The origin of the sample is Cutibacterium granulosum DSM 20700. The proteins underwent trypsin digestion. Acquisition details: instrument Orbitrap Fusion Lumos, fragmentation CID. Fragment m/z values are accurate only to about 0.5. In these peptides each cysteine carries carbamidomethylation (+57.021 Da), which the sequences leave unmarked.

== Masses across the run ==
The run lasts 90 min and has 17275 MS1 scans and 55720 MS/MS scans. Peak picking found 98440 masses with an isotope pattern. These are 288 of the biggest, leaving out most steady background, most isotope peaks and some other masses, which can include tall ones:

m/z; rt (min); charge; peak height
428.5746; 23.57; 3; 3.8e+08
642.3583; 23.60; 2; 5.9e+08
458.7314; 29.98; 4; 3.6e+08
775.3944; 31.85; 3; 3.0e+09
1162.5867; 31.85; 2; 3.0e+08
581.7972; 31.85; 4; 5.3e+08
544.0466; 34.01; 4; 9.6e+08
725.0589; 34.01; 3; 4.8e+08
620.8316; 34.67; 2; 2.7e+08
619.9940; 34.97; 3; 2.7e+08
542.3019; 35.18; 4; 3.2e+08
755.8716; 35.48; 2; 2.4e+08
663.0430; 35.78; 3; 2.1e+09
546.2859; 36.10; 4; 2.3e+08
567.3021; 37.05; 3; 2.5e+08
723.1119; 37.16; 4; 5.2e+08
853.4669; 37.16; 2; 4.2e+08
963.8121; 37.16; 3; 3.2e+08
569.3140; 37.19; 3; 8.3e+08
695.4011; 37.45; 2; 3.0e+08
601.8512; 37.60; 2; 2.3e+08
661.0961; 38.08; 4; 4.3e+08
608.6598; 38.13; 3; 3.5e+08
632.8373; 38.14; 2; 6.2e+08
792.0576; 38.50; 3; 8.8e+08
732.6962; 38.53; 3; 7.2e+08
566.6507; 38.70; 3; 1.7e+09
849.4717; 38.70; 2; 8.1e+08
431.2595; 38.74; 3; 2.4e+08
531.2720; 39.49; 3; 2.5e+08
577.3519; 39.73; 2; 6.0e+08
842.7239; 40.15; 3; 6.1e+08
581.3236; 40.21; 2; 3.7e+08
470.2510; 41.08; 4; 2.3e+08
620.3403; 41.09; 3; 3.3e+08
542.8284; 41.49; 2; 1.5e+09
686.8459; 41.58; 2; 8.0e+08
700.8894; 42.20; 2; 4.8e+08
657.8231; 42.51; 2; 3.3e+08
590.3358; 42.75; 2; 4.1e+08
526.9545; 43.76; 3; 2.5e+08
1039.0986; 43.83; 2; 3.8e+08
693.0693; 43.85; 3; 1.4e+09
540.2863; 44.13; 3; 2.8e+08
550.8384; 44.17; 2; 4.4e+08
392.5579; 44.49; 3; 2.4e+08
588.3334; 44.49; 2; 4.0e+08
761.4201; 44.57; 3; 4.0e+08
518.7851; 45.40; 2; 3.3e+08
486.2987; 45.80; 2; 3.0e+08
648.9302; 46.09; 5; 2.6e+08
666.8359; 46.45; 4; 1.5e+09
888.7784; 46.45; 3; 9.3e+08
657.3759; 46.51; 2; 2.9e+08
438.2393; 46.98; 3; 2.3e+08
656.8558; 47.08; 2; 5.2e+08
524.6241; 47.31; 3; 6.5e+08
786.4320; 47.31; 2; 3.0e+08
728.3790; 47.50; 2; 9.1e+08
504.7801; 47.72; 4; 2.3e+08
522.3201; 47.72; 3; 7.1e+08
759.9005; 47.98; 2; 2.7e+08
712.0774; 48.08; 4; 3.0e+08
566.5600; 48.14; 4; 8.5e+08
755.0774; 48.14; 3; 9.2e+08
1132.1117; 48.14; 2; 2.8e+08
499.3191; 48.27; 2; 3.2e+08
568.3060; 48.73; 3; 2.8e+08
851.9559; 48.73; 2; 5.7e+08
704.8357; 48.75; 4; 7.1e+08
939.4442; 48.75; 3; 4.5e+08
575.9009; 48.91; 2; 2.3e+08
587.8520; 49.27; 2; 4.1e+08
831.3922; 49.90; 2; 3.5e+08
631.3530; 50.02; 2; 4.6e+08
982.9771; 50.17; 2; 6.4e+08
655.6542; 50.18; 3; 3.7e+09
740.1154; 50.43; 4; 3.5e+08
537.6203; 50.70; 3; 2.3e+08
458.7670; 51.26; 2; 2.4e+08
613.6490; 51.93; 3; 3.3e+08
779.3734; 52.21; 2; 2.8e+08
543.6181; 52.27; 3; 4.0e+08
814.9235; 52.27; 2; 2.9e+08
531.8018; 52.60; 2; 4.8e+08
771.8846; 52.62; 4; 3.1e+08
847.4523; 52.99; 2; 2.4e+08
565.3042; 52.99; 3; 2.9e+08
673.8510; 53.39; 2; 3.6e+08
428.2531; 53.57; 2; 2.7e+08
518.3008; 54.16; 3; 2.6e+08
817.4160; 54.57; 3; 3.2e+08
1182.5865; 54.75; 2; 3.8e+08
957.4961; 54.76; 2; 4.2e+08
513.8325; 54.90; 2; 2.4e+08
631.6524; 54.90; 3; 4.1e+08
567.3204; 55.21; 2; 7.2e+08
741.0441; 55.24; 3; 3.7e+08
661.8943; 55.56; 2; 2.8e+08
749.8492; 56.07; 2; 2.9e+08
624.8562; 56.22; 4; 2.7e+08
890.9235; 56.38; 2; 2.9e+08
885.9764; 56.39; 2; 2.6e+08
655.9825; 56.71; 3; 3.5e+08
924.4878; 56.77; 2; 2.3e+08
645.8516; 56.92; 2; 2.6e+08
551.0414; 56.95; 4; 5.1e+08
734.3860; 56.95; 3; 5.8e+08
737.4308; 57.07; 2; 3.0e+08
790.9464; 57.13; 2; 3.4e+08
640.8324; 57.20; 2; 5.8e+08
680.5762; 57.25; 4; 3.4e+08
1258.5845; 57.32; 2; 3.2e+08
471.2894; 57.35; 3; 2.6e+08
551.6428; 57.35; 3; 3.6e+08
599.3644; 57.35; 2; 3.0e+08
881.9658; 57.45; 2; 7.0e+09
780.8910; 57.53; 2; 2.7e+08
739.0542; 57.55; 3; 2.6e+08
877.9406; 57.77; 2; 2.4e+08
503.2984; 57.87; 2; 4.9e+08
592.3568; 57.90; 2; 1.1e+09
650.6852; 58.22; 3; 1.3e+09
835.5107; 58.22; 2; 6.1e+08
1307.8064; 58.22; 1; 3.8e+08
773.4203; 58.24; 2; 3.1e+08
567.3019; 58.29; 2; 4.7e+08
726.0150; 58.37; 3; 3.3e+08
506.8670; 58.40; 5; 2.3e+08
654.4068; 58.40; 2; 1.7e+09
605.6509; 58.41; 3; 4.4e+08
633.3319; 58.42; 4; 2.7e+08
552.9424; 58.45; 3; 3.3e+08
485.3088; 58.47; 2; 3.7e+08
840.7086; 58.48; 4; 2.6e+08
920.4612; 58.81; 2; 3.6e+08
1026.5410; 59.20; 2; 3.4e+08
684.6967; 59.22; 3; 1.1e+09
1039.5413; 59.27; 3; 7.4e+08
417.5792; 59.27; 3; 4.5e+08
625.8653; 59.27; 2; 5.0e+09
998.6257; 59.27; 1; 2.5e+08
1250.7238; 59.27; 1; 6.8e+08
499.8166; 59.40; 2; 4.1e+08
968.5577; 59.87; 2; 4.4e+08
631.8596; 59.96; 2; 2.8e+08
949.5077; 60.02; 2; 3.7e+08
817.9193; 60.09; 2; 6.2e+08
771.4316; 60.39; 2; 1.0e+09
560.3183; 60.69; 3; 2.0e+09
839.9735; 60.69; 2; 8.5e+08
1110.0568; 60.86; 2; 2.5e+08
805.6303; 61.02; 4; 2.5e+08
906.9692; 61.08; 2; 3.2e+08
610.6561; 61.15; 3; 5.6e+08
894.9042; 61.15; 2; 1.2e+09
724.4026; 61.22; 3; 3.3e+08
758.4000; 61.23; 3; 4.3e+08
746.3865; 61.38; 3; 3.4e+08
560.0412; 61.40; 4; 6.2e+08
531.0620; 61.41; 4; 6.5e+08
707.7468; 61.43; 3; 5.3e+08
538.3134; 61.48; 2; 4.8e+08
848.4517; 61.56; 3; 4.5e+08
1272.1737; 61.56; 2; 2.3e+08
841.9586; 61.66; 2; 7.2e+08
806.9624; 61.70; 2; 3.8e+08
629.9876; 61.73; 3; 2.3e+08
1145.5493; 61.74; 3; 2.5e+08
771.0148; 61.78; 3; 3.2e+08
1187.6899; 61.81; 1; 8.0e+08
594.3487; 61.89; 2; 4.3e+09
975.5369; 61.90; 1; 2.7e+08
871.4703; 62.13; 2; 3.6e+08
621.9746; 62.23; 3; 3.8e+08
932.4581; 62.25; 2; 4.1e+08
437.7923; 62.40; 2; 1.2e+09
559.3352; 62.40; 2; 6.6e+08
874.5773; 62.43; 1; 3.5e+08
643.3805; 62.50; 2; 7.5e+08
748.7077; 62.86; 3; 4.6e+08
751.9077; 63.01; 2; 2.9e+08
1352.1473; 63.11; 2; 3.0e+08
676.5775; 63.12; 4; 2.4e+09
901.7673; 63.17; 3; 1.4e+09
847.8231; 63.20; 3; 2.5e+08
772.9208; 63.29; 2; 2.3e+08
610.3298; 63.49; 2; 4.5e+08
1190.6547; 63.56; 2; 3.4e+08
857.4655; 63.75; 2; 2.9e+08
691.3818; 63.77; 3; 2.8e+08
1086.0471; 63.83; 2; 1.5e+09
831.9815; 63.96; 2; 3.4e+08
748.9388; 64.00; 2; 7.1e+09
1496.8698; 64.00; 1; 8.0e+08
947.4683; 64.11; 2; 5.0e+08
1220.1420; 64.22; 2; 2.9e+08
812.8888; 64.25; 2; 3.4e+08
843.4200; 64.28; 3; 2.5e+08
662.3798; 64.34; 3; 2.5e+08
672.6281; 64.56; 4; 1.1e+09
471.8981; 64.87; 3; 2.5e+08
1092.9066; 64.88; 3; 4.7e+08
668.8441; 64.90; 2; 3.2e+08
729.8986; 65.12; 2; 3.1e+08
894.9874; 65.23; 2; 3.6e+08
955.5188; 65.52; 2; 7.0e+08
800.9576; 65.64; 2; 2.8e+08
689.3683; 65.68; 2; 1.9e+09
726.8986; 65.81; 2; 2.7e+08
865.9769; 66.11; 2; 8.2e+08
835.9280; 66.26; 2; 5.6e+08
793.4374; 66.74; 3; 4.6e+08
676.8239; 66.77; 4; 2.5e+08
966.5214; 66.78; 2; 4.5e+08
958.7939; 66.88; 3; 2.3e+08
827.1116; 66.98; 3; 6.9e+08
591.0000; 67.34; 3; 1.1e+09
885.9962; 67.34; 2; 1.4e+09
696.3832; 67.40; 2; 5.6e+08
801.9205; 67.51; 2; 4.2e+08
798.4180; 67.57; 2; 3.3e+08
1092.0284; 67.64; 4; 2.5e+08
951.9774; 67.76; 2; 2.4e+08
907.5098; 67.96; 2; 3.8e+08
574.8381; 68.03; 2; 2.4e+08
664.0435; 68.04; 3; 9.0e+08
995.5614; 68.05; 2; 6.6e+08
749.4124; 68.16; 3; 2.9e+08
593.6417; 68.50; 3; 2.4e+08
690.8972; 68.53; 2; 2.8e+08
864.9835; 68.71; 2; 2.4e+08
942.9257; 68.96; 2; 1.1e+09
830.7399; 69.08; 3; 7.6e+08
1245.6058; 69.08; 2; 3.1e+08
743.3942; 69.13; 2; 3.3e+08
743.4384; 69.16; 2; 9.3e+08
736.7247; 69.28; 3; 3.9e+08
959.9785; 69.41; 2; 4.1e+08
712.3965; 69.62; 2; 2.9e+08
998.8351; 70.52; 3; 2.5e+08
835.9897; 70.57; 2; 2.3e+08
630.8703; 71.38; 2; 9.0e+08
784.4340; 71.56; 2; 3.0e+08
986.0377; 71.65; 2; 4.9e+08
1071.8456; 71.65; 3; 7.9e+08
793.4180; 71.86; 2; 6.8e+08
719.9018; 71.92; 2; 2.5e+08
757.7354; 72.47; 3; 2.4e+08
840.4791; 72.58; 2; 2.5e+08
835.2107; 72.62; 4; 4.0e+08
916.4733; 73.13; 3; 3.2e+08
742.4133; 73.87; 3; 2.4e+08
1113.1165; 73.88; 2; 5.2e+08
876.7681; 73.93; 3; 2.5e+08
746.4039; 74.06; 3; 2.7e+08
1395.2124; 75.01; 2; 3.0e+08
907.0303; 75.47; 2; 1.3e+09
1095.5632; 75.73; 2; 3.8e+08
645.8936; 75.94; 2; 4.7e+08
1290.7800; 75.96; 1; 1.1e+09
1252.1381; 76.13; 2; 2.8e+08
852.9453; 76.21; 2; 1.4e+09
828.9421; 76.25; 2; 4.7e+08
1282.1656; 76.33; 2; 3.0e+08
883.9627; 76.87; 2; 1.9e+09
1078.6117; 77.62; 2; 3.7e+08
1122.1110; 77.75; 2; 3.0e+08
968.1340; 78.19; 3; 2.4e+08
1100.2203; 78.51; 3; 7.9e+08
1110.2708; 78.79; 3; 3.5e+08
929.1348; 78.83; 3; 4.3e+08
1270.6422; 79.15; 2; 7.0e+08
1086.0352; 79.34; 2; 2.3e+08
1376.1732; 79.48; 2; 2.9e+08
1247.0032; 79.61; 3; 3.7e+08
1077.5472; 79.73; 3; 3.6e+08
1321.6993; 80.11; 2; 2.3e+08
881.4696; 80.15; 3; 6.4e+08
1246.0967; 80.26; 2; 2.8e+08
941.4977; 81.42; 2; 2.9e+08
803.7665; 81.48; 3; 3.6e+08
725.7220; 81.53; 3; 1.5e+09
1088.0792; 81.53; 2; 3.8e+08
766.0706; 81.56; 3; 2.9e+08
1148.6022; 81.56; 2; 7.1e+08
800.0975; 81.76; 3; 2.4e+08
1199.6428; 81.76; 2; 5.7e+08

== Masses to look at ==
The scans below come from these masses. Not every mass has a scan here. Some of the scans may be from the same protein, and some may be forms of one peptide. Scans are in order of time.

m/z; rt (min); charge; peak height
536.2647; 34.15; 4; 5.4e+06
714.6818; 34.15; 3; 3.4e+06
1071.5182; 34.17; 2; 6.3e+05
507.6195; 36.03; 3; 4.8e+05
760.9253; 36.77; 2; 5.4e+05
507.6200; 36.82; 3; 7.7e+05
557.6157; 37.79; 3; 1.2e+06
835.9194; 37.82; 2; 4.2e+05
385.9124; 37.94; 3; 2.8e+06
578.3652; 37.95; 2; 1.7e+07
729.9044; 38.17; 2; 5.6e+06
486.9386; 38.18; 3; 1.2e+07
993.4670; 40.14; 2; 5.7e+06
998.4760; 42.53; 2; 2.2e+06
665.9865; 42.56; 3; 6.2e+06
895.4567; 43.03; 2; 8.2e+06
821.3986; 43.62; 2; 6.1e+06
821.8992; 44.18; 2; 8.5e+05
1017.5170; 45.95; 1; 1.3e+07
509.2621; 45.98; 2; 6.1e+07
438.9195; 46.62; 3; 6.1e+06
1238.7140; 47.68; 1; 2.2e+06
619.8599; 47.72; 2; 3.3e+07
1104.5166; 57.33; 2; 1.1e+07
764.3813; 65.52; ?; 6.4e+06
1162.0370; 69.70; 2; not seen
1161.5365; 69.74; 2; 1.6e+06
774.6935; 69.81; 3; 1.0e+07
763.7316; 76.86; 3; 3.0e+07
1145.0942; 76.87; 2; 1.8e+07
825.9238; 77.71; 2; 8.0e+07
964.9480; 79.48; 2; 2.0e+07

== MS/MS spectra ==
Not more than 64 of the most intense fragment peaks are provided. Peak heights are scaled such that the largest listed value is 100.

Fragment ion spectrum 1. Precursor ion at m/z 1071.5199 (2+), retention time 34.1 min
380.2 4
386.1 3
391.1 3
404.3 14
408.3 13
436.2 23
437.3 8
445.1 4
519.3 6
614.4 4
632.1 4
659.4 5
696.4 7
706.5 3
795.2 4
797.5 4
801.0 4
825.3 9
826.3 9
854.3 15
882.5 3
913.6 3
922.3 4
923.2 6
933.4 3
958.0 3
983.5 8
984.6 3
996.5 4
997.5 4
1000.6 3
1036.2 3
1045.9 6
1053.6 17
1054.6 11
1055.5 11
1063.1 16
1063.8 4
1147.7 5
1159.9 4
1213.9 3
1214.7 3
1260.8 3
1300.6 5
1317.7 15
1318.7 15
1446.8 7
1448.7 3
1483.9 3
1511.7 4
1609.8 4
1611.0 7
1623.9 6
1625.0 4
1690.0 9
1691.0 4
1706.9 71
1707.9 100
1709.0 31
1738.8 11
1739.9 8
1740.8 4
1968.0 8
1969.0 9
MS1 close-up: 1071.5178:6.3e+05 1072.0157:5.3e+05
Top hit: GQLHPYEGNYSTYLDTKR
Conf.: firm, 99%
From: Energy-dependent translational throttle protein EttA (ettA, U1F9B2)
Identified fragments: y3 (404.3), a4 (408.3), b4 (436.2), b4 isotope (437.3), y4 (519.3), y5-H2O (614.4), y11++ (659.4), b6 (696.4), a7 (797.5), b7 (825.3), y14++ (854.3), b8 (882.5), y8 (983.5), y8 isotope (984.6), b9 (996.5), y11-NH3 (1300.6), y11 (1317.7), y11 isotope (1318.7), y12 (1446.8), y13 (1609.8), b14 (1623.9), b14 isotope (1625.0), y14 (1706.9), b15 (1738.8), b15 isotope (1739.9), b17 (1968.0), b17 isotope (1969.0)

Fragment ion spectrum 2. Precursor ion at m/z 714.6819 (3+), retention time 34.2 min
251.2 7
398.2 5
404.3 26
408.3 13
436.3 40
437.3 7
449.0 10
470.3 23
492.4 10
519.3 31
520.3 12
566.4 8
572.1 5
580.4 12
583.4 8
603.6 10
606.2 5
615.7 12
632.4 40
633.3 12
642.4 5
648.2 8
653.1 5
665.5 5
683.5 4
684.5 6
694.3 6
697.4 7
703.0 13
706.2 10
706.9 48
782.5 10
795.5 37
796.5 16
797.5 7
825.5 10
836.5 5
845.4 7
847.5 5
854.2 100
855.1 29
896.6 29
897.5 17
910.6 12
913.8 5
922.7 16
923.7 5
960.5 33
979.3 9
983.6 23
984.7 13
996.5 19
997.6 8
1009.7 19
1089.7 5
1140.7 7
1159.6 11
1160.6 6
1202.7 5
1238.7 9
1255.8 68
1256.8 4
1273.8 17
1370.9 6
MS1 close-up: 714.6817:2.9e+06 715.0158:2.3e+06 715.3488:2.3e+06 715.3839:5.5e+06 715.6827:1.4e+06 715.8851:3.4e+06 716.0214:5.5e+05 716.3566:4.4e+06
The same neutral mass as scan 1, in a different charge state and at about the same time. The peaks in common include scan 1's b4, b7, b9, y3, y4, y8 and y14++.
Top hit: GQLHPYEGNYSTYLDTKR
Conf.: firm, 99%
From: Energy-dependent translational throttle protein EttA (ettA, U1F9B2)
Identified fragments: y6++ (398.2), y3 (404.3), a4 (408.3), b4 (436.3), b4 isotope (437.3), y7++ (449.0), y8++ (492.4), y4 (519.3), y4 isotope (520.3), b10++ (580.4), y15+++ (615.7), y5 (632.4), y5 isotope (633.3), y16+++ (653.1), b12-H2O++ (665.5), y6 (795.5), y6 isotope (796.5), b7 (825.5), y14++ (854.2), y7 (896.6), y7 isotope (897.5), y15++ (922.7), y16++ (979.3), y8 (983.6), b9 (996.5), b9 isotope (997.6), b10 (1159.6), b10 isotope (1160.6)

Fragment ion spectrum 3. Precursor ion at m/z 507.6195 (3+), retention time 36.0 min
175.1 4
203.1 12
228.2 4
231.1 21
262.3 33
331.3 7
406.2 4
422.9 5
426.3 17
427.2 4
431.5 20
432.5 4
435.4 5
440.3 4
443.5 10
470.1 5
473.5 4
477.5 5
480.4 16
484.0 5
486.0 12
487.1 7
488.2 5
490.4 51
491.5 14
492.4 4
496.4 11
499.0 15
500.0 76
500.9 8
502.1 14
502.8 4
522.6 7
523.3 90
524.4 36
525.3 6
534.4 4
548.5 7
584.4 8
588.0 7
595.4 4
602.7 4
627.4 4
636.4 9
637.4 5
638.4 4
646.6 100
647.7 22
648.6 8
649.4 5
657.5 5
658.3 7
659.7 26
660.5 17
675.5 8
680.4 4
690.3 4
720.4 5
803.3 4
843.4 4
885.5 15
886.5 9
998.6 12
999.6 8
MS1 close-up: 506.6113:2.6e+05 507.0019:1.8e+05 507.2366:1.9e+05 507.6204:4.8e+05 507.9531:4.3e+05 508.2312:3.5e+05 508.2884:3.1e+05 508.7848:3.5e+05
Top hit: KIDTAEINIPPGPR
Conf.: good, 90%
From: Energy-dependent translational throttle protein EttA (ettA, U1F9B2)
Identified fragments: y1 (175.1), y5++ (262.3), y4 (426.3), y4 isotope (427.2), b4-H2O (440.3), b8++ (443.5), b9++ (500.0), y5 (523.3), y5 isotope (524.4), b10++ (548.5), y6 (636.4), y6 isotope (637.4), b6 (658.3), b8 (885.5), b8 isotope (886.5), b9 (998.6), b9 isotope (999.6)

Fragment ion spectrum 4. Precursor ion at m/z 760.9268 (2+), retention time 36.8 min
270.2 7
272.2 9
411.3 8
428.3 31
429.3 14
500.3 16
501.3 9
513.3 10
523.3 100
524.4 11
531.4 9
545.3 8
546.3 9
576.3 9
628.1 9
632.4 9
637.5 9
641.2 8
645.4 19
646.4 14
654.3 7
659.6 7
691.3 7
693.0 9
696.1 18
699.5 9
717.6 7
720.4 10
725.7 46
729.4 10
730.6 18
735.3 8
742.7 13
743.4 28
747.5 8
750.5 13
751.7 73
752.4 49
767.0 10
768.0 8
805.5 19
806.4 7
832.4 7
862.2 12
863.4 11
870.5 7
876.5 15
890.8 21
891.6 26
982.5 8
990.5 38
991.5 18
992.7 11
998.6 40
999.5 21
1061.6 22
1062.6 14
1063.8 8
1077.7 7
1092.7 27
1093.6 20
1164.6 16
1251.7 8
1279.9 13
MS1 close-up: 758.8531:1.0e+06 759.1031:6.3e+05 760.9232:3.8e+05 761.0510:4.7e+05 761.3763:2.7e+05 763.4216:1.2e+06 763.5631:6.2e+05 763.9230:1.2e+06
Top hit: KIDTAEINIPPGPR
Conf.: firm, 98%
From: Energy-dependent translational throttle protein EttA (ettA, U1F9B2)
Identified fragments: y2 (272.2), y5 (523.3), y5 isotope (524.4), b6-NH3 (641.2), y7 (750.5), parent-H2O++ (751.7), b9 (998.6), b9 isotope (999.5), b10-H2O (1077.7), y11 (1164.6), y12 (1279.9)

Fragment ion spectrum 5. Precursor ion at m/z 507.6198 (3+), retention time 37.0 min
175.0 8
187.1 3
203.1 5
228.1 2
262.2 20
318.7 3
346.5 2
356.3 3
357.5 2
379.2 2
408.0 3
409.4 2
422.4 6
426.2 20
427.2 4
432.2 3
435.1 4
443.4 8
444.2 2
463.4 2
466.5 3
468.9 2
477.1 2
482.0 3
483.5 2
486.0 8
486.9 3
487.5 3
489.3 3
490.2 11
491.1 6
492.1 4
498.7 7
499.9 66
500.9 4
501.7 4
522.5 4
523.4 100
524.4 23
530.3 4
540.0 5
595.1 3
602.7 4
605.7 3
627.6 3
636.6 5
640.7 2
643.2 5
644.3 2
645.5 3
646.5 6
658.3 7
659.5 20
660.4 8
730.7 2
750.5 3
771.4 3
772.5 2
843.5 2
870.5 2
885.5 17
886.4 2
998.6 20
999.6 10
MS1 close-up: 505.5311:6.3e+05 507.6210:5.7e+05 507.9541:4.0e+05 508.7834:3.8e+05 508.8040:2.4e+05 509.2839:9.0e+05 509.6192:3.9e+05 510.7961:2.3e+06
The same precursor as scan 3. The peaks in common include scan 3's b8++, b9, b9++, y1, y4, y5, y5++ and y6.
Top hit: KIDTAEINIPPGPR
Conf.: firm, 99%
From: Energy-dependent translational throttle protein EttA (ettA, U1F9B2)
Identified fragments: y1 (175.0), y5++ (262.2), y4-NH3 (409.4), y4 (426.2), y4 isotope (427.2), b8++ (443.4), b9++ (499.9), y5 (523.4), y5 isotope (524.4), y6 (636.6), b6 (658.3), y7 (750.5), b7 (771.4), b7 isotope (772.5), b8 (885.5), b8 isotope (886.4), b9 (998.6), b9 isotope (999.6)

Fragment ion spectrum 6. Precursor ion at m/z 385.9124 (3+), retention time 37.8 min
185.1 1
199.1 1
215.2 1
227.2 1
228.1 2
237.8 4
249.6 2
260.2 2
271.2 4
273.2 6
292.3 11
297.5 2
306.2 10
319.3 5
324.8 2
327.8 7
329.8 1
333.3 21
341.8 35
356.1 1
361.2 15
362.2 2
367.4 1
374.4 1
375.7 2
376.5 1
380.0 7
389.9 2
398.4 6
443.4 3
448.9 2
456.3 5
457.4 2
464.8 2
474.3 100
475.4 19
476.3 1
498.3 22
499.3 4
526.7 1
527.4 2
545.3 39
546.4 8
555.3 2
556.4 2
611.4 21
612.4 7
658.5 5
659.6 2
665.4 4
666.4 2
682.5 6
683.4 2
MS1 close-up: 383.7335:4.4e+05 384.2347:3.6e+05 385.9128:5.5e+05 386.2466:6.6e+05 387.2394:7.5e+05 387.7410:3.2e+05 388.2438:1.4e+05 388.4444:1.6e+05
Top hit: NRLNLALTLK
Conf.: firm, 99%
From: Energy-dependent translational throttle protein EttA (ettA, U1F9B2)
Identified fragments: b4++ (249.6), b2 (271.2), y5++ (273.2), b5++ (306.2), b6++ (341.8), y3 (361.2), y3 isotope (362.2), b7++ (398.4), y8++ (443.4), b8++ (448.9), y4 (474.3), y4 isotope (475.4), b4 (498.3), b4 isotope (499.3), y5 (545.3), y5 isotope (546.4), b5 (611.4), b5 isotope (612.4), y6 (658.5), y6 isotope (659.6), b6-NH3 (665.4), b6-NH3 isotope (666.4), b6 (682.5), b6 isotope (683.4)

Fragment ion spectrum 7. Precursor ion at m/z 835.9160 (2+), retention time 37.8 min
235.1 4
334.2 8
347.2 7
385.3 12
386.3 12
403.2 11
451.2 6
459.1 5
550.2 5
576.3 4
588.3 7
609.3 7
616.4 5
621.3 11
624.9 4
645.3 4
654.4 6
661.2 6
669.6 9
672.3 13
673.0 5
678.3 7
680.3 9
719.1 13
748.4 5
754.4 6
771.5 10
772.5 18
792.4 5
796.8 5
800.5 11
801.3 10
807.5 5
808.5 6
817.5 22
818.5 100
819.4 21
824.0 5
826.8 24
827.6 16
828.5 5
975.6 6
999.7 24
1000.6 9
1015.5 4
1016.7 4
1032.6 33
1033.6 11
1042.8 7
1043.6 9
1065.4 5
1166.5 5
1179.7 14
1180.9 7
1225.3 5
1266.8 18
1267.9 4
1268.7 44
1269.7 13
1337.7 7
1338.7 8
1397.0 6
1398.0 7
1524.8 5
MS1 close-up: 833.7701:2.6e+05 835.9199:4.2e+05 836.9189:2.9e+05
Top hit: AYVASFGFRGPDQQK
Conf.: firm, 99%
From: Energy-dependent translational throttle protein EttA (ettA, U1F9B2)
Identified fragments: b2 (235.1), b3 (334.2), y3-H2O (385.3), y3-NH3 (386.3), y3 (403.2), b6-H2O (621.3), y11-H2O++ (624.9), y6-H2O (654.4), y12++ (669.6), y6 (672.3), b7-H2O (678.3), y13++ (719.1), y14++ (800.5), parent-H2O++ (826.8), y8 (975.6), b9 (999.7), b9 isotope (1000.6), y9-NH3 (1015.5), y9 (1032.6), y9 isotope (1033.6), y10 (1179.7), y11 (1266.8), y11 isotope (1267.9), b12 (1268.7), b12 isotope (1269.7), y12 (1337.7), b14 (1524.8)

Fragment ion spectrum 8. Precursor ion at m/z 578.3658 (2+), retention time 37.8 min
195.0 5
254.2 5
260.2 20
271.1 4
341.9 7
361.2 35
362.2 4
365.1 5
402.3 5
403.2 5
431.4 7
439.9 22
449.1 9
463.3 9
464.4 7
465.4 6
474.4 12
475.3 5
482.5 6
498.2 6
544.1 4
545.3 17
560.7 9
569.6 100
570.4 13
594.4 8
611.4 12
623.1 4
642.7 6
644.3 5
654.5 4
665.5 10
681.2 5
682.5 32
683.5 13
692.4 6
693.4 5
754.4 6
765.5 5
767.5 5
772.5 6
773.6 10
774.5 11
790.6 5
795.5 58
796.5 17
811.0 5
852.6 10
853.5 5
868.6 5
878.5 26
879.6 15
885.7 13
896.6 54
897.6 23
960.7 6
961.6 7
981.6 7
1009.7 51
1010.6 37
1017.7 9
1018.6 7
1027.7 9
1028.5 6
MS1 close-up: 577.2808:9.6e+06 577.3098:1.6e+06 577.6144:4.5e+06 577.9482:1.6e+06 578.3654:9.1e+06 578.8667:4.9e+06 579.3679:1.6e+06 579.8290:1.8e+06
Same neutral mass as scan 6, at another charge and at about the same time. The peaks in common include that scan's b2, b4, b5, b6, b8++, y3, y4 and y5.
Top hit: NRLNLALTLK
Conf.: firm, 99%
From: Energy-dependent translational throttle protein EttA (ettA, U1F9B2)
Identified fragments: b2-NH3 (254.2), y2 (260.2), b2 (271.1), y3 (361.2), y3 isotope (362.2), b8++ (449.1), y4 (474.4), y4 isotope (475.3), b4 (498.2), y5 (545.3), parent-H2O++ (569.6), b5-NH3 (594.4), b5 (611.4), b6-NH3 (665.5), b6 (682.5), b6 isotope (683.5), y7 (772.5), b7 (795.5), b7 isotope (796.5), b8-H2O (878.5), y8 (885.7), b8 (896.6), b8 isotope (897.6), b9 (1009.7), b9 isotope (1010.6)

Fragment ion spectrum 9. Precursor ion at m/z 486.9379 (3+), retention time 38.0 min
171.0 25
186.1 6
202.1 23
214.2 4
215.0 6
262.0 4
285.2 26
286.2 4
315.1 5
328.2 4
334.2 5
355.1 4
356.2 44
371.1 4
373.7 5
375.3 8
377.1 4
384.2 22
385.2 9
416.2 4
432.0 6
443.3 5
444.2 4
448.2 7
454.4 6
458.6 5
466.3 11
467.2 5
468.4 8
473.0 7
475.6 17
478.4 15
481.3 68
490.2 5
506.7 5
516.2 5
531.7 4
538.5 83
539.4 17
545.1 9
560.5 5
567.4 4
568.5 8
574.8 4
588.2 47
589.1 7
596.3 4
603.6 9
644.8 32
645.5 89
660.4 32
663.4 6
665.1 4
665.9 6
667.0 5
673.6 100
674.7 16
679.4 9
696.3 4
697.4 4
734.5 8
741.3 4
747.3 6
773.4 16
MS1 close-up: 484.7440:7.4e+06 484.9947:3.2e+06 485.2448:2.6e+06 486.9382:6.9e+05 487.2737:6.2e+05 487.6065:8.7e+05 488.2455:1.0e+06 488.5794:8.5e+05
Top hit: LGNVVLEADKLCK
Conf.: firm, 99%
From: Energy-dependent translational throttle protein EttA (ettA, U1F9B2)
Identified fragments: b2 (171.0), b3 (285.2), b4 (384.2), b5-NH3 (466.3), parent-H2O+++ (481.3), y9++ (538.5), y10++ (588.2), b6 (596.3), y11++ (644.8), y5 (663.4), y12++ (673.6), y6 (734.5)

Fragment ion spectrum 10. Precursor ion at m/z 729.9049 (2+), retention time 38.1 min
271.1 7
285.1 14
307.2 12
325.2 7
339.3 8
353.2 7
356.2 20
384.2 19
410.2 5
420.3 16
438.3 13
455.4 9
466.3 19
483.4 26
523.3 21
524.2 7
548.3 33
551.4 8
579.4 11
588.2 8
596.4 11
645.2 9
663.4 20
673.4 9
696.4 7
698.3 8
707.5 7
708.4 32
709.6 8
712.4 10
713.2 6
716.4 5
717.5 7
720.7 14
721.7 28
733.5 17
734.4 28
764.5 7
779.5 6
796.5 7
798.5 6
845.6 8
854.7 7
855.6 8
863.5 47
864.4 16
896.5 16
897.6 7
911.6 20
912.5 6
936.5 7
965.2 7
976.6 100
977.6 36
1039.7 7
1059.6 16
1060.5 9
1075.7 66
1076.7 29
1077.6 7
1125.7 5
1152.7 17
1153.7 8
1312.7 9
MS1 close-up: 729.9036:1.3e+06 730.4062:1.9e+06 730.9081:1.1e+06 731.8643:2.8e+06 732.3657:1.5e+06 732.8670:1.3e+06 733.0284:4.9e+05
Same neutral mass as scan 9, at another charge and at about the same time. Recurring here: scan 9's b3, b4, b6, y5, y6, y11++ and y12++.
Top hit: LGNVVLEADKLCK
Conf.: firm, 99%
From: Energy-dependent translational throttle protein EttA (ettA, U1F9B2)
Identified fragments: b3 (285.1), y2 (307.2), a4 (356.2), b4 (384.2), y3 (420.3), a5 (455.4), b5-NH3 (466.3), b5 (483.4), y4 (548.3), b6-NH3 (579.4), b6 (596.4), y11++ (645.2), y5 (663.4), y12++ (673.4), b7-H2O (707.5), b7-NH3 (708.4), b7-NH3 isotope (709.6), y6-H2O (716.4), y6-NH3 (717.5), y6 (734.4), b8-NH3 (779.5), b8 (796.5), y7 (863.5), y7 isotope (864.4), b9 (911.6), b9 isotope (912.5), y8 (976.6), y8 isotope (977.6), b10 (1039.7), y9 (1075.7), y9 isotope (1076.7), b11 (1152.7), b11 isotope (1153.7), b12 (1312.7)

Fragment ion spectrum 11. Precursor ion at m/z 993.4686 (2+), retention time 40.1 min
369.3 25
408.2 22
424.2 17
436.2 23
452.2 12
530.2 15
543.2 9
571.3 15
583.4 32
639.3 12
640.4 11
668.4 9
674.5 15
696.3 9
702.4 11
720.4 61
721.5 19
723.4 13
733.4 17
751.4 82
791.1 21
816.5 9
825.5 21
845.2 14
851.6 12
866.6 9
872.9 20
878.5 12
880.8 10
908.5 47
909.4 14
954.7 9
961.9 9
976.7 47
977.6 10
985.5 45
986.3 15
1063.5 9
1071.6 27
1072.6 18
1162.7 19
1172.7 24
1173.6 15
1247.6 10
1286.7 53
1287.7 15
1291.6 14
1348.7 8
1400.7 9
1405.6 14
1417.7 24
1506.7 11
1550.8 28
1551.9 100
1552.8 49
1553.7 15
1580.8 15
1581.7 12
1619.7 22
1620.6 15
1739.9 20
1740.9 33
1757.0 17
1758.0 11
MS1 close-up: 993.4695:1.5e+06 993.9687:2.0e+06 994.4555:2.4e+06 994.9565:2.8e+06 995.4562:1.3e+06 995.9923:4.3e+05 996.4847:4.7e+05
Compared with scan 2, this peptide measures about 156.10 Da lighter. Shared peaks include scan 2's b4 and b7. Shifted by that mass: scan 2's y6 to 639.3 (y5 here).
Top hit: GQLHPYEGNYSTYLDTK
Conf.: good, 90%
From: Energy-dependent translational throttle protein EttA (ettA, U1F9B2)
Identified fragments: a4 (408.2), b4 (436.2), y5 (639.3), a6 (668.4), b12++ (674.5), b6 (696.3), y6-NH3 (723.4), b7 (825.5), y13 (1550.8)

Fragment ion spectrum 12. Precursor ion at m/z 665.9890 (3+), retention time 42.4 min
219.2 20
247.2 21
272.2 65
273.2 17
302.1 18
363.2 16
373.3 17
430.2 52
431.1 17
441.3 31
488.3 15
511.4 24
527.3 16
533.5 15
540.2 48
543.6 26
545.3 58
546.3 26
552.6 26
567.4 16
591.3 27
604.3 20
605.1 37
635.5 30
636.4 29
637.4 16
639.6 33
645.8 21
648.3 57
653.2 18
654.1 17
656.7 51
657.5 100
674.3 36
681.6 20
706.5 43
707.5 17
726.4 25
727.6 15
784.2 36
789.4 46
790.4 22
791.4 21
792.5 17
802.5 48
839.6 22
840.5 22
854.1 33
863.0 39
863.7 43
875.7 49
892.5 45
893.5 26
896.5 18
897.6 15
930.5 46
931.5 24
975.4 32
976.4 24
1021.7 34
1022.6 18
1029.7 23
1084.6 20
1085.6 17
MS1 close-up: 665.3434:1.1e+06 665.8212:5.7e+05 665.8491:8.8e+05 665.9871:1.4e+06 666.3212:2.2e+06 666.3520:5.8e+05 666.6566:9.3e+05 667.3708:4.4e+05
Top hit: VATHILAWEGEDEDGTPR
Conf.: firm, 99%
From: Energy-dependent translational throttle protein EttA (ettA, U1F9B2)
Identified fragments: b3 or y2 (272.2), y3 (373.3), y4 (430.2), y4 isotope (431.1), y9++ (488.3), b9++ (511.4), y5-H2O (527.3), b10++ (540.2), y5 (545.3), y5 isotope (546.3), y10++ (552.6), b11++ (604.3), b6 (635.5), y11++ (645.8), y6 (674.3), y12++ (681.6), b7 (706.5), b7 isotope (707.5), b13++ (726.4), b14++ (784.2), y7 (789.4), y7 isotope (790.4), b16-H2O++ or y15-H2O++ (854.1), y15++ or b16++ (863.0), b8 (892.5), b8 isotope (893.5), y9 (975.4), y9 isotope (976.4), b9 (1021.7), b9 isotope (1022.6)

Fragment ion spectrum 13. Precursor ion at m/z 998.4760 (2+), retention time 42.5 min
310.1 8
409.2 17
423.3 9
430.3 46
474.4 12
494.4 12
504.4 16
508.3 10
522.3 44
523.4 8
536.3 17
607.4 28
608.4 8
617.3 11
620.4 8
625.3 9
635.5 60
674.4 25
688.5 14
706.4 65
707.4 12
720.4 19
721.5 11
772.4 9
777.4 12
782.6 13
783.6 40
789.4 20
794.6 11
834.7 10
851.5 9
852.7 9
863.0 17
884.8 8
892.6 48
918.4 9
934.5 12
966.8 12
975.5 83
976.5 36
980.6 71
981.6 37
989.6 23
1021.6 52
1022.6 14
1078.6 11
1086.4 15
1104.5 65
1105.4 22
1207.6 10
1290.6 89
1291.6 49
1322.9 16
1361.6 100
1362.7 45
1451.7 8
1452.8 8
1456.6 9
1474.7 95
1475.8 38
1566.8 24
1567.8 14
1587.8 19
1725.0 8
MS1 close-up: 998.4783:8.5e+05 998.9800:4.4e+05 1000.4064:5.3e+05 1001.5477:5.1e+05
The same neutral mass as scan 12, in a different charge state and at about the same time. Shared peaks include scan 12's b6, b7, b8, b9, y4, y6, y7 and y9.
Top hit: VATHILAWEGEDEDGTPR
Conf.: firm, 99%
From: Energy-dependent translational throttle protein EttA (ettA, U1F9B2)
Identified fragments: b4 (409.2), y4 (430.3), a5 (494.4), b5-H2O (504.4), b5 (522.3), b5 isotope (523.4), a6 (607.4), b6 (635.5), y6 (674.4), b7-H2O (688.5), b7 (706.4), b7 isotope (707.4), y7-NH3 (772.4), y7 (789.4), y14++ (794.6), y15++ or b16++ (863.0), b8 (892.6), y8 (918.4), y9 (975.5), y9 isotope (976.5), parent-H2O++ (989.6), b9 (1021.6), b9 isotope (1022.6), b10 (1078.6), y10-H2O (1086.4), y10 (1104.5), y10 isotope (1105.4), b11 (1207.6), y11 (1290.6), y11 isotope (1291.6), y12 (1361.6), y12 isotope (1362.7), b13 (1451.7), b13 isotope (1452.8), y13-H2O (1456.6), y13 (1474.7), y13 isotope (1475.8), b14 (1566.8), b14 isotope (1567.8), y14 (1587.8), y15 or b16 (1725.0)

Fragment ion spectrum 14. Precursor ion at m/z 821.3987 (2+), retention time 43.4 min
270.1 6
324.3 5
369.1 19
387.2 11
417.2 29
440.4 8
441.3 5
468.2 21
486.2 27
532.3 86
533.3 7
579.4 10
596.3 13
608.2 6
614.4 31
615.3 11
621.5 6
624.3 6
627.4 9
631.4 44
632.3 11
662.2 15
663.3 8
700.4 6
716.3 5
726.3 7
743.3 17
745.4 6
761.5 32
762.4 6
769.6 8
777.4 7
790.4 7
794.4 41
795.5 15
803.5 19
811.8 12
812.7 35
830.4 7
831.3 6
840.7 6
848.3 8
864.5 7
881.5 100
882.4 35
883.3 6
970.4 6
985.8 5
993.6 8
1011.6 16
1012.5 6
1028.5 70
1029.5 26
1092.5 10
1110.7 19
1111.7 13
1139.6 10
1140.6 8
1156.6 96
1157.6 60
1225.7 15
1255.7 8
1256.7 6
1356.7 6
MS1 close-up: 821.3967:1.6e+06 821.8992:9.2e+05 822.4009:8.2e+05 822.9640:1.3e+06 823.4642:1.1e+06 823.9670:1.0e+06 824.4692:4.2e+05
Top hit: VGETVQFSYVDQNR
Conf.: firm, 99%
From: Energy-dependent translational throttle protein EttA (ettA, U1F9B2)
Identified fragments: b4-H2O (369.1), b4 (387.2), y3 (417.2), b5-H2O (468.2), b5 (486.2), y4 (532.3), y4 isotope (533.3), b6-H2O (596.3), b6 (614.4), b6 isotope (615.3), y5 (631.4), y5 isotope (632.3), b7 (761.5), b7 isotope (762.4), y6-NH3 (777.4), y6 (794.4), y6 isotope (795.5), parent-H2O++ (812.7), b8-H2O (830.4), y7-NH3 (864.5), y7 (881.5), y7 isotope (882.4), b9-H2O (993.6), b9 (1011.6), b9 isotope (1012.5), y8 (1028.5), y8 isotope (1029.5), b10-H2O (1092.5), b10 (1110.7), b10 isotope (1111.7), y9-NH3 (1139.6), y9-NH3 isotope (1140.6), y9 (1156.6), y9 isotope (1157.6), b11 (1225.7), y10 (1255.7), y10 isotope (1256.7), y11 (1356.7)

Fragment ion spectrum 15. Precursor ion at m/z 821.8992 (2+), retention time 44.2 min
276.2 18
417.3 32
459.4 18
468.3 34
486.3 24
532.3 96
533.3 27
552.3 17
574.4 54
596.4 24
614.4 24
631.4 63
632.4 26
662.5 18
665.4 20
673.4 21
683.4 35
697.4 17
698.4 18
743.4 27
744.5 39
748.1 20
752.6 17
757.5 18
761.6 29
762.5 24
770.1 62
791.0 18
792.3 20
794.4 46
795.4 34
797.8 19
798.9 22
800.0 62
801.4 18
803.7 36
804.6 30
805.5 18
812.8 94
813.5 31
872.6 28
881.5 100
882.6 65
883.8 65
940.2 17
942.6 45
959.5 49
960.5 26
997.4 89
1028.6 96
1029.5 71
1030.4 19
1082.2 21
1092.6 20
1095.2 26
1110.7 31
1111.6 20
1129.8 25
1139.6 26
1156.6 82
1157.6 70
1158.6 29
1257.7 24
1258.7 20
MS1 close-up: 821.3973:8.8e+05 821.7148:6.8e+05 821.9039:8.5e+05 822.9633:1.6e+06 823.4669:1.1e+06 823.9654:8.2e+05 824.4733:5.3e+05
Top hit: VGETVQFSYVDQNR at M+1
Conf.: firm, 99%
From: Energy-dependent translational throttle protein EttA (ettA, U1F9B2)
Identified fragments: y3 (417.3), b5-H2O (468.3), b5 (486.3), y4 (532.3), y4 isotope (533.3), b6-H2O (596.4), b6 (614.4), y5 (631.4), y5 isotope (632.4), b7-H2O or y12++ (743.4), b7 (761.6), y6 (794.4), parent-H2O++ (812.8), y7 (881.5), y7 isotope (882.6), y8 (1028.6), y8 isotope (1029.5), b10-H2O (1092.6), b10 (1110.7), b10 isotope (1111.6), y9 (1156.6), y9 isotope (1157.6)

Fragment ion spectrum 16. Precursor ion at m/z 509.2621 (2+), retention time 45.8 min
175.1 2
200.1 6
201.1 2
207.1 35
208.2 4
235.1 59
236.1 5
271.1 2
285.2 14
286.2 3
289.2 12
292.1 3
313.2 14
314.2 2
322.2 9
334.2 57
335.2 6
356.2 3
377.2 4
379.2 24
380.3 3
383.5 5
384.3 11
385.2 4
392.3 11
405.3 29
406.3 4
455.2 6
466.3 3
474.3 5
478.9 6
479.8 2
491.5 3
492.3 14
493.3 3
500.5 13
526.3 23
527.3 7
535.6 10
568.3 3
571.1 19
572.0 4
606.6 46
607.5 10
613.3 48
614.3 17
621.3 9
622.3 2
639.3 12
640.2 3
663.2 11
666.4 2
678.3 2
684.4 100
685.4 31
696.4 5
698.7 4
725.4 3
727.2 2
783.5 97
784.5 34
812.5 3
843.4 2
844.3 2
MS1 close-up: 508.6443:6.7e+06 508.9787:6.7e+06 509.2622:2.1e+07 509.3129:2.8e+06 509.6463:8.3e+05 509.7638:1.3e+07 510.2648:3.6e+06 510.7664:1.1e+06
Against scan 7, the neutral mass is about 653.31 Da lighter. Shared peaks include scan 7's b2 and b3. Shifted by that mass: that scan's y8 to 322.2 (y2 here), y9 to 379.2 (y3 here), y10 to 526.3 (y4 here), y11 to 613.3 (y5 here), y12 to 684.4 (y6 here).
Top hit: AYVASFGFR
Conf.: firm, 99%
From: Energy-dependent translational throttle protein EttA (ettA, U1F9B2)
Identified fragments: y1 (175.1), a2 (207.1), b2 (235.1), y2 (322.2), b3 (334.2), a4 (377.2), y3 (379.2), y3 isotope (380.3), y7++ (392.3), b4 (405.3), b4 isotope (406.3), b5-H2O (474.3), b5 (492.3), b5 isotope (493.3), parent-H2O++ (500.5), y4 (526.3), y4 isotope (527.3), y5 (613.3), y5 isotope (614.3), b6-H2O (621.3), b6-H2O isotope (622.3), b6 (639.3), b6 isotope (640.2), y6-H2O (666.4), b7-H2O (678.3), y6 (684.4), y6 isotope (685.4), b7 (696.4), y7 (783.5), y7 isotope (784.5), b8 (843.4)

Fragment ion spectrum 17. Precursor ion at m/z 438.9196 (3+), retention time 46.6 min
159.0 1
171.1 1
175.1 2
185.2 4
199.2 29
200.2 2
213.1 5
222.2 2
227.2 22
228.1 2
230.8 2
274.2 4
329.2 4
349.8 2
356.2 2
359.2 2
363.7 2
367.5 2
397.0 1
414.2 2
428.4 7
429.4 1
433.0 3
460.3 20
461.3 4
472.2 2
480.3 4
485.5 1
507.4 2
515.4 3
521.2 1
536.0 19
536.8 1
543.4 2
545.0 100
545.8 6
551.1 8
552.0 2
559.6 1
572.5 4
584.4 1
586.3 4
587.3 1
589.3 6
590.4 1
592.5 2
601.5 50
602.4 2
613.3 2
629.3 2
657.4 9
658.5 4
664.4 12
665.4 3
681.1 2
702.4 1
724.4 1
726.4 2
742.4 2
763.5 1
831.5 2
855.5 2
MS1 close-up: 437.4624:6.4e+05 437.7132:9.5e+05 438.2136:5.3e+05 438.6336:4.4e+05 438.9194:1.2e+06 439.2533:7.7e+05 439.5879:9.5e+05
Top hit: ILEKELEWVR
Conf.: firm, 99%
From: Energy-dependent translational throttle protein EttA (ettA, U1F9B2)
Identified fragments: y1 (175.1), a2 (199.2), b2 (227.2), y2 (274.2), b7++ (428.4), y3 (460.3), y3 isotope (461.3), y7++ (480.3), y8-H2O++ (536.0), y8++ (545.0), y4 (589.3), y4 isotope (590.4), y9++ (601.5), y6 (831.5), b7 (855.5)

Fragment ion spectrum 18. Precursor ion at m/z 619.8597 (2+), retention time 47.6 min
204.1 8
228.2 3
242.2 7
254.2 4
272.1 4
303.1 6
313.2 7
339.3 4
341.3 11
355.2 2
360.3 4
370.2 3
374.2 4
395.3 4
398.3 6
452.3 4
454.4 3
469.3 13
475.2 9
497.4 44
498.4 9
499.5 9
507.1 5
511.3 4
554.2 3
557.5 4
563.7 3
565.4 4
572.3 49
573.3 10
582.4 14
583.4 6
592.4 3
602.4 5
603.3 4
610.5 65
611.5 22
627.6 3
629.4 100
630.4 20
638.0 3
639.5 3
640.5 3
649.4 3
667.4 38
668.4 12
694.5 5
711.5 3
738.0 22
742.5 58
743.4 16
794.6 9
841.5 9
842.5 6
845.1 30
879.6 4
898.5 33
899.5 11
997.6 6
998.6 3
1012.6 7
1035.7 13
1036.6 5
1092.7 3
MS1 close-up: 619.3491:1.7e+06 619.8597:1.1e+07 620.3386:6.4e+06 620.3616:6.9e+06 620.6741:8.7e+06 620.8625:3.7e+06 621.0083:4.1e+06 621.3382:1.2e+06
Top hit: AGIVGVIGPN(deam)GVGK
Conf.: firm, 98%
From: Energy-dependent translational throttle protein EttA (ettA, U1F9B2)
Identified fragments: y2 (204.1), b3 (242.2), y3 (303.1), a4 (313.2), b4 (341.3), y4 (360.3), a5 (370.2), b5 (398.3), a6 (469.3), y5 (475.2), b6 (497.4), b6 isotope (498.4), y11++ (499.5), y6-H2O (554.2), y6 (572.3), y6 isotope (573.3), a7 (582.4), b7-H2O (592.4), b7 (610.5), b7 isotope (611.5), y7 (629.4), y7 isotope (630.4), b8-H2O (649.4), b8 (667.4), b8 isotope (668.4), y8 (742.5), y8 isotope (743.4), y9 (841.5), y9 isotope (842.5), b10 (879.6), y10 (898.5), y10 isotope (899.5), y11 (997.6), y11 isotope (998.6), b12 (1035.7), b12 isotope (1036.6), b13 (1092.7)

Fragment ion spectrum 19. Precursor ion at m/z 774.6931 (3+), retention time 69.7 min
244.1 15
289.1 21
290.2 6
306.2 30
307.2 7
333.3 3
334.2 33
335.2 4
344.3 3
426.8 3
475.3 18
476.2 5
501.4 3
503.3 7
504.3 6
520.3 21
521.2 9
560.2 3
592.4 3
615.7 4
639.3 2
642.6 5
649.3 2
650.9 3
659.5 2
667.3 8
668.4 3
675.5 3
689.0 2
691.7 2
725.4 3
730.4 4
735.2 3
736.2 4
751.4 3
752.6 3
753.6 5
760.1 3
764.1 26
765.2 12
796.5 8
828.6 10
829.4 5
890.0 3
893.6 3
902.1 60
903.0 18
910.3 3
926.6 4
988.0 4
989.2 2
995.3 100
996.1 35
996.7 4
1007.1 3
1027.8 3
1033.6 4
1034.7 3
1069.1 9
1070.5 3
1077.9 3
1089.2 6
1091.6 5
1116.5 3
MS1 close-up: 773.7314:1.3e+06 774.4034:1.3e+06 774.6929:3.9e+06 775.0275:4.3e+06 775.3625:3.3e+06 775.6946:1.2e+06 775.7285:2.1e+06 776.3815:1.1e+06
Top hit: WFWFEGNFADYEANKIER
Conf.: good, 90%
From: Energy-dependent translational throttle protein EttA (ettA, U1F9B2)
Identified fragments: a2 (306.2), b2 (334.2), b3 (520.3), b3 isotope (521.2), b4-H2O (649.3), y5 (659.5), b4 (667.3), b4 isotope (668.4), y6 (730.4), y13++ (764.1), b5 (796.5), y14++ (828.6), y15++ (902.1), y16++ (995.3)

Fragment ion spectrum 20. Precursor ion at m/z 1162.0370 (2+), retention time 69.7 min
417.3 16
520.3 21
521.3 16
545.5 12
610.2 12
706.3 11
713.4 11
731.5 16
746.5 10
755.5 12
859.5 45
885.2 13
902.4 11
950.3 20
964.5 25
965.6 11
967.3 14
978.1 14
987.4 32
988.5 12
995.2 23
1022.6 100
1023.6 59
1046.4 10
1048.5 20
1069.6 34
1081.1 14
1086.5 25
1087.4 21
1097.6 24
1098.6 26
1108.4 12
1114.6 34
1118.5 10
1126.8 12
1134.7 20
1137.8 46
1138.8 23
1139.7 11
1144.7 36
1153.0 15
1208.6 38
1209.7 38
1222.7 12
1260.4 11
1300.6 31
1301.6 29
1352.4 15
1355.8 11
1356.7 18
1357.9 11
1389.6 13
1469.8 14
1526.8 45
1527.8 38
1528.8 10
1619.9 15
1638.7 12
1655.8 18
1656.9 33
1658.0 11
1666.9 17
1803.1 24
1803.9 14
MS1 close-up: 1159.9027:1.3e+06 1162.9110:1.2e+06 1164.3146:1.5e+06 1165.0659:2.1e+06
Top hit: WFWFEGNFADYEANKIER at M+1
Conf.: firm, 99%
From: Energy-dependent translational throttle protein EttA (ettA, U1F9B2)
Identified fragments: y3 (417.3), b3 (520.3), y4 (545.5), y6-NH3 (713.4), y7 (859.5), y16++ (995.2), y8 (1022.6), y8 isotope (1023.6), a8 (1086.5), b8-NH3 (1097.6), b8 (1114.6), y9 (1137.8), y9 isotope (1138.8), y10 (1208.6), b10 (1300.6), b10 isotope (1301.6), y11 (1355.8), y12 (1469.8), y13 (1526.8), y13 isotope (1527.8), y14 (1655.8)

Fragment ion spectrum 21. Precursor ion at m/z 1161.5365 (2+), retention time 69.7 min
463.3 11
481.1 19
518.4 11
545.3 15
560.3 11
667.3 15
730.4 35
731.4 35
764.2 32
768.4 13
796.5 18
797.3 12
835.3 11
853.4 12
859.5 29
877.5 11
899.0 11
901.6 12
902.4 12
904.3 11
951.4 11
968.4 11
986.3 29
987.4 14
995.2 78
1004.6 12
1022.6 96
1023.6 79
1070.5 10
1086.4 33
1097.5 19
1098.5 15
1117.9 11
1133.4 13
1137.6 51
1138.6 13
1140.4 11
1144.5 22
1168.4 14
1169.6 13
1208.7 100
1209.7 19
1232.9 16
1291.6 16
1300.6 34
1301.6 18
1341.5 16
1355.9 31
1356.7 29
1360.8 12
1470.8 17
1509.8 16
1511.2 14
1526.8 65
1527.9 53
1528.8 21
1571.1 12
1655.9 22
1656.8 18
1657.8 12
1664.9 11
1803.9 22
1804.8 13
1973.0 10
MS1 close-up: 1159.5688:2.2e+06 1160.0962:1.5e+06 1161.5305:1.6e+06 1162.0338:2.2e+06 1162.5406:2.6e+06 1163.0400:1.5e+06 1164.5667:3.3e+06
The same neutral mass as scan 19, at another charge and at about the same time. The peaks in common include scan 19's b4, b5, y6, y13++ and y16++.
Top hit: WFWFEGNFADYEANKIER
Conf.: firm, 99%
From: Energy-dependent translational throttle protein EttA (ettA, U1F9B2)
Identified fragments: y4 (545.3), b4 (667.3), y6 (730.4), y13++ (764.2), a5 (768.4), b5 (796.5), b6 (853.4), y7 (859.5), y16++ (995.2), y8-H2O (1004.6), y8 (1022.6), y8 isotope (1023.6), b8-NH3 (1097.5), b8-NH3 isotope (1098.5), y9 (1137.6), y9 isotope (1138.6), y10 (1208.7), y10 isotope (1209.7), b10 (1300.6), b10 isotope (1301.6), y11 (1355.9), y11 isotope (1356.7), y13-NH3 (1509.8), y13 (1526.8), y13 isotope (1527.9), y14 (1655.9), y14 isotope (1656.8)

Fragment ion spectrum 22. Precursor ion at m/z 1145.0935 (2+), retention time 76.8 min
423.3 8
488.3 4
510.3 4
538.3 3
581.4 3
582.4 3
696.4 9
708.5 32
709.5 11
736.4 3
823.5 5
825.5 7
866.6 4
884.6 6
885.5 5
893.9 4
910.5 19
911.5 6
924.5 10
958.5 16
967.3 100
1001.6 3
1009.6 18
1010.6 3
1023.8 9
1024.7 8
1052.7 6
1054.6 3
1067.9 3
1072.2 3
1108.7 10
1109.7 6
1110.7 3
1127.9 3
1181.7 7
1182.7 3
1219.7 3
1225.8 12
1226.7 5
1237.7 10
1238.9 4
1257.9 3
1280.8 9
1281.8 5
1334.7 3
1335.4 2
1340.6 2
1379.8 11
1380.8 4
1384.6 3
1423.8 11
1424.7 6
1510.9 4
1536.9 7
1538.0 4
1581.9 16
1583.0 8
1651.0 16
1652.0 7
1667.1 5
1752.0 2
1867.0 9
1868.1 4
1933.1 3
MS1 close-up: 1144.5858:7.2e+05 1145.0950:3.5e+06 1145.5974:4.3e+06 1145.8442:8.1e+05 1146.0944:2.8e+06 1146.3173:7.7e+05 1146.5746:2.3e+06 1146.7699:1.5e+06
Top hit: AGIDPGKNLWEVVSDGLDYIK
Conf.: firm, 99%
From: Energy-dependent translational throttle protein EttA (ettA, U1F9B2)
Identified fragments: y3 (423.3), y4 (538.3), y6 (708.5), y6 isotope (709.5), b8-NH3 (736.4), y7 (823.5), b9 (866.6), y8 (910.5), y8 isotope (911.5), y17++ (967.3), y9 (1009.6), y9 isotope (1010.6), b10 (1052.7), y10 (1108.7), b11 (1181.7), b11 isotope (1182.7), y11-H2O (1219.7), y11 (1237.7), y11 isotope (1238.9), b12 (1280.8), b12 isotope (1281.8), b13 (1379.8), b13 isotope (1380.8), y12 (1423.8), y12 isotope (1424.7), y13 (1536.9), y13 isotope (1538.0), b15 (1581.9), b15 isotope (1583.0), y14 (1651.0), y14 isotope (1652.0), b17 (1752.0), b18 (1867.0), b18 isotope (1868.1), y17 (1933.1)

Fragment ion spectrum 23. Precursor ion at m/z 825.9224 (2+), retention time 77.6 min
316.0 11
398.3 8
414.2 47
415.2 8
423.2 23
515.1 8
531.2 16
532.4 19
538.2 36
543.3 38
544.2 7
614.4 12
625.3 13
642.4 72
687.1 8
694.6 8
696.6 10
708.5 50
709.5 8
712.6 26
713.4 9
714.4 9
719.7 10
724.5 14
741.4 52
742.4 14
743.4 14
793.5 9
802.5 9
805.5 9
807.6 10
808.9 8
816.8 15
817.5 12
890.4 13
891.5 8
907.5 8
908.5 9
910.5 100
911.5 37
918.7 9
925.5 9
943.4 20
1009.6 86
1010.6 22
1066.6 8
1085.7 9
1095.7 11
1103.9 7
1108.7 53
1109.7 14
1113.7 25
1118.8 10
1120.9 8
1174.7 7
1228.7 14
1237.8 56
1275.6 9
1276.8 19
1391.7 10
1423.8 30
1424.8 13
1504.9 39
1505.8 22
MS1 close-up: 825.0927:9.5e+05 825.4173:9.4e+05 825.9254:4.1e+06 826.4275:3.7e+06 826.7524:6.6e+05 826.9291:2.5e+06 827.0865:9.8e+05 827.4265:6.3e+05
Compared with scan 22, the neutral mass is about 638.34 Da lighter. Recurring here: scan 22's y3, y4, y6, y8, y9, y10, y11 and y12. Shifted by that mass: scan 22's b10 to 414.2 (b3 here), b11 to 543.3 (b4 here), b12 to 642.4 (b5 here), b13 to 741.4 (b6 here), b15 to 943.4 (b8 here).
Top hit: NLWEVVSDGLDYIK
Conf.: firm, 99%
From: Energy-dependent translational throttle protein EttA (ettA, U1F9B2)
Identified fragments: b3 (414.2), b3 isotope (415.2), y3 (423.2), y4 (538.2), b4 (543.3), b4 isotope (544.2), a5 (614.4), b5-NH3 (625.3), b5 (642.4), y6 (708.5), y6 isotope (709.5), y12++ (712.6), a6 (713.4), b6-NH3 (724.5), b6 (741.4), b6 isotope (742.4), y7-H2O (805.5), y8 (910.5), y8 isotope (911.5), b8-H2O (925.5), b8 (943.4), y9 (1009.6), y9 isotope (1010.6), b10-H2O (1095.7), y10 (1108.7), y10 isotope (1109.7), b10 (1113.7), b11 (1228.7), y11 (1237.8), b12 (1391.7), y12 (1423.8), y12 isotope (1424.8), b13 (1504.9), b13 isotope (1505.8)

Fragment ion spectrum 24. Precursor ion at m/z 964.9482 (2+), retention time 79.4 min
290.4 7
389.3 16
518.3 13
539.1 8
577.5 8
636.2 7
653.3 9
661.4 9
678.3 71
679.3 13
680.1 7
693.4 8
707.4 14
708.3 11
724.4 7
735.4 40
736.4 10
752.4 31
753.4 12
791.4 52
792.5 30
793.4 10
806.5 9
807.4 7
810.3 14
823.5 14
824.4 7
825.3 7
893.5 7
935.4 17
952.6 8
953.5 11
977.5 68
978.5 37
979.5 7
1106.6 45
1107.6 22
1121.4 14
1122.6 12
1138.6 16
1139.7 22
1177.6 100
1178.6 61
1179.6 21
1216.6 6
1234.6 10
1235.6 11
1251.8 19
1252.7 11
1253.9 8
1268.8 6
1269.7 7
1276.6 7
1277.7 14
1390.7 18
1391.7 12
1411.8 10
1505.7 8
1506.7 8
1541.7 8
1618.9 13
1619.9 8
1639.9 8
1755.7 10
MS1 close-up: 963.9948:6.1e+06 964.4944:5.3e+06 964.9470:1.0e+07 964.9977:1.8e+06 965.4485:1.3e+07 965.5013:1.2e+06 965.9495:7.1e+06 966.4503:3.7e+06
Top hit: YFLDNVAEWICEVDR
Conf.: firm, 99%
From: Energy-dependent translational throttle protein EttA (ettA, U1F9B2)
Identified fragments: y2 (290.4), y3 (389.3), y4 (518.3), b5-NH3 (636.2), b5 (653.3), y5-NH3 (661.4), y5 (678.3), y5 isotope (679.3), a6 (724.4), b6-NH3 (735.4), b6-NH3 isotope (736.4), b6 (752.4), y6 (791.4), y6 isotope (792.5), b7-NH3 (806.5), y13++ (810.3), b7 (823.5), b7 isotope (824.4), b8-NH3 (935.4), b8 (952.6), y7 (977.5), y7 isotope (978.5), y8 (1106.6), y8 isotope (1107.6), b9 (1138.6), y9 (1177.6), y9 isotope (1178.6), b10-NH3 (1234.6), b10 (1251.8), b10 isotope (1252.7), y10 (1276.6), y11 (1390.7), y11 isotope (1391.7), b11 (1411.8), y12 (1505.7), y12 isotope (1506.7), y13 (1618.9), y13 isotope (1619.9), b13 (1639.9)

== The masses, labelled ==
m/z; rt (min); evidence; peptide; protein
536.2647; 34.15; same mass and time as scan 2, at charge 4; GQLHPYEGNYSTYLDTKR; ettA
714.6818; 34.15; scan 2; GQLHPYEGNYSTYLDTKR; ettA
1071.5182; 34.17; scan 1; GQLHPYEGNYSTYLDTKR; ettA
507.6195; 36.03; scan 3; KIDTAEINIPPGPR; ettA
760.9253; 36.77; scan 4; KIDTAEINIPPGPR; ettA
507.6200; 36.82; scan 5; KIDTAEINIPPGPR; ettA
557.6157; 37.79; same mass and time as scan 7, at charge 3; AYVASFGFRGPDQQK; ettA
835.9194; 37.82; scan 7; AYVASFGFRGPDQQK; ettA
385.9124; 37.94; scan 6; NRLNLALTLK; ettA
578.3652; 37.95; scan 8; NRLNLALTLK; ettA
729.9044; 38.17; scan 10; LGNVVLEADKLCK; ettA
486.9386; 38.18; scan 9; LGNVVLEADKLCK; ettA
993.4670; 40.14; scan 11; GQLHPYEGNYSTYLDTK; ettA
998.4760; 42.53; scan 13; VATHILAWEGEDEDGTPR; ettA
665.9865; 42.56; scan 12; VATHILAWEGEDEDGTPR; ettA
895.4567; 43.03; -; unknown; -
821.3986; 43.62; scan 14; VGETVQFSYVDQNR; ettA
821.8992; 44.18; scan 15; VGETVQFSYVDQNR at M+1; ettA
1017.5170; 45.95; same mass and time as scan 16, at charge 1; AYVASFGFR; ettA
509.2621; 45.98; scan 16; AYVASFGFR; ettA
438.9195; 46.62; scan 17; ILEKELEWVR; ettA
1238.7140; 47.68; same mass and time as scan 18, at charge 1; AGIVGVIGPN(deam)GVGK; ettA
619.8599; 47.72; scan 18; AGIVGVIGPN(deam)GVGK; ettA
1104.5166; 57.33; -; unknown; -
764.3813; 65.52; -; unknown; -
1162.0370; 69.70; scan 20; WFWFEGNFADYEANKIER at M+1; ettA
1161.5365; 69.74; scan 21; WFWFEGNFADYEANKIER; ettA
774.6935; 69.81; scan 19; WFWFEGNFADYEANKIER; ettA
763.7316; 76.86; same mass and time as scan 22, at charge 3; AGIDPGKNLWEVVSDGLDYIK; ettA
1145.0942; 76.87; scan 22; AGIDPGKNLWEVVSDGLDYIK; ettA
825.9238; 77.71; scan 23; NLWEVVSDGLDYIK; ettA
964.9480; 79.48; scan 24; YFLDNVAEWICEVDR; ettA

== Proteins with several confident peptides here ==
- Scans 1, 2, 3, 4, 5, 6, 7, 8, 9, 10, 11, 12, 13, 14, 15, 16, 17, 18, 19, 20, 21, 22, 23 and 24: 15 peptides of Energy-dependent translational throttle protein EttA (ettA, U1F9B2). These scans cover residues 219-251, 267-276, 305-331, 349-362, 382-416, 426-440, 451-460 and 507-542 of its 561 residues.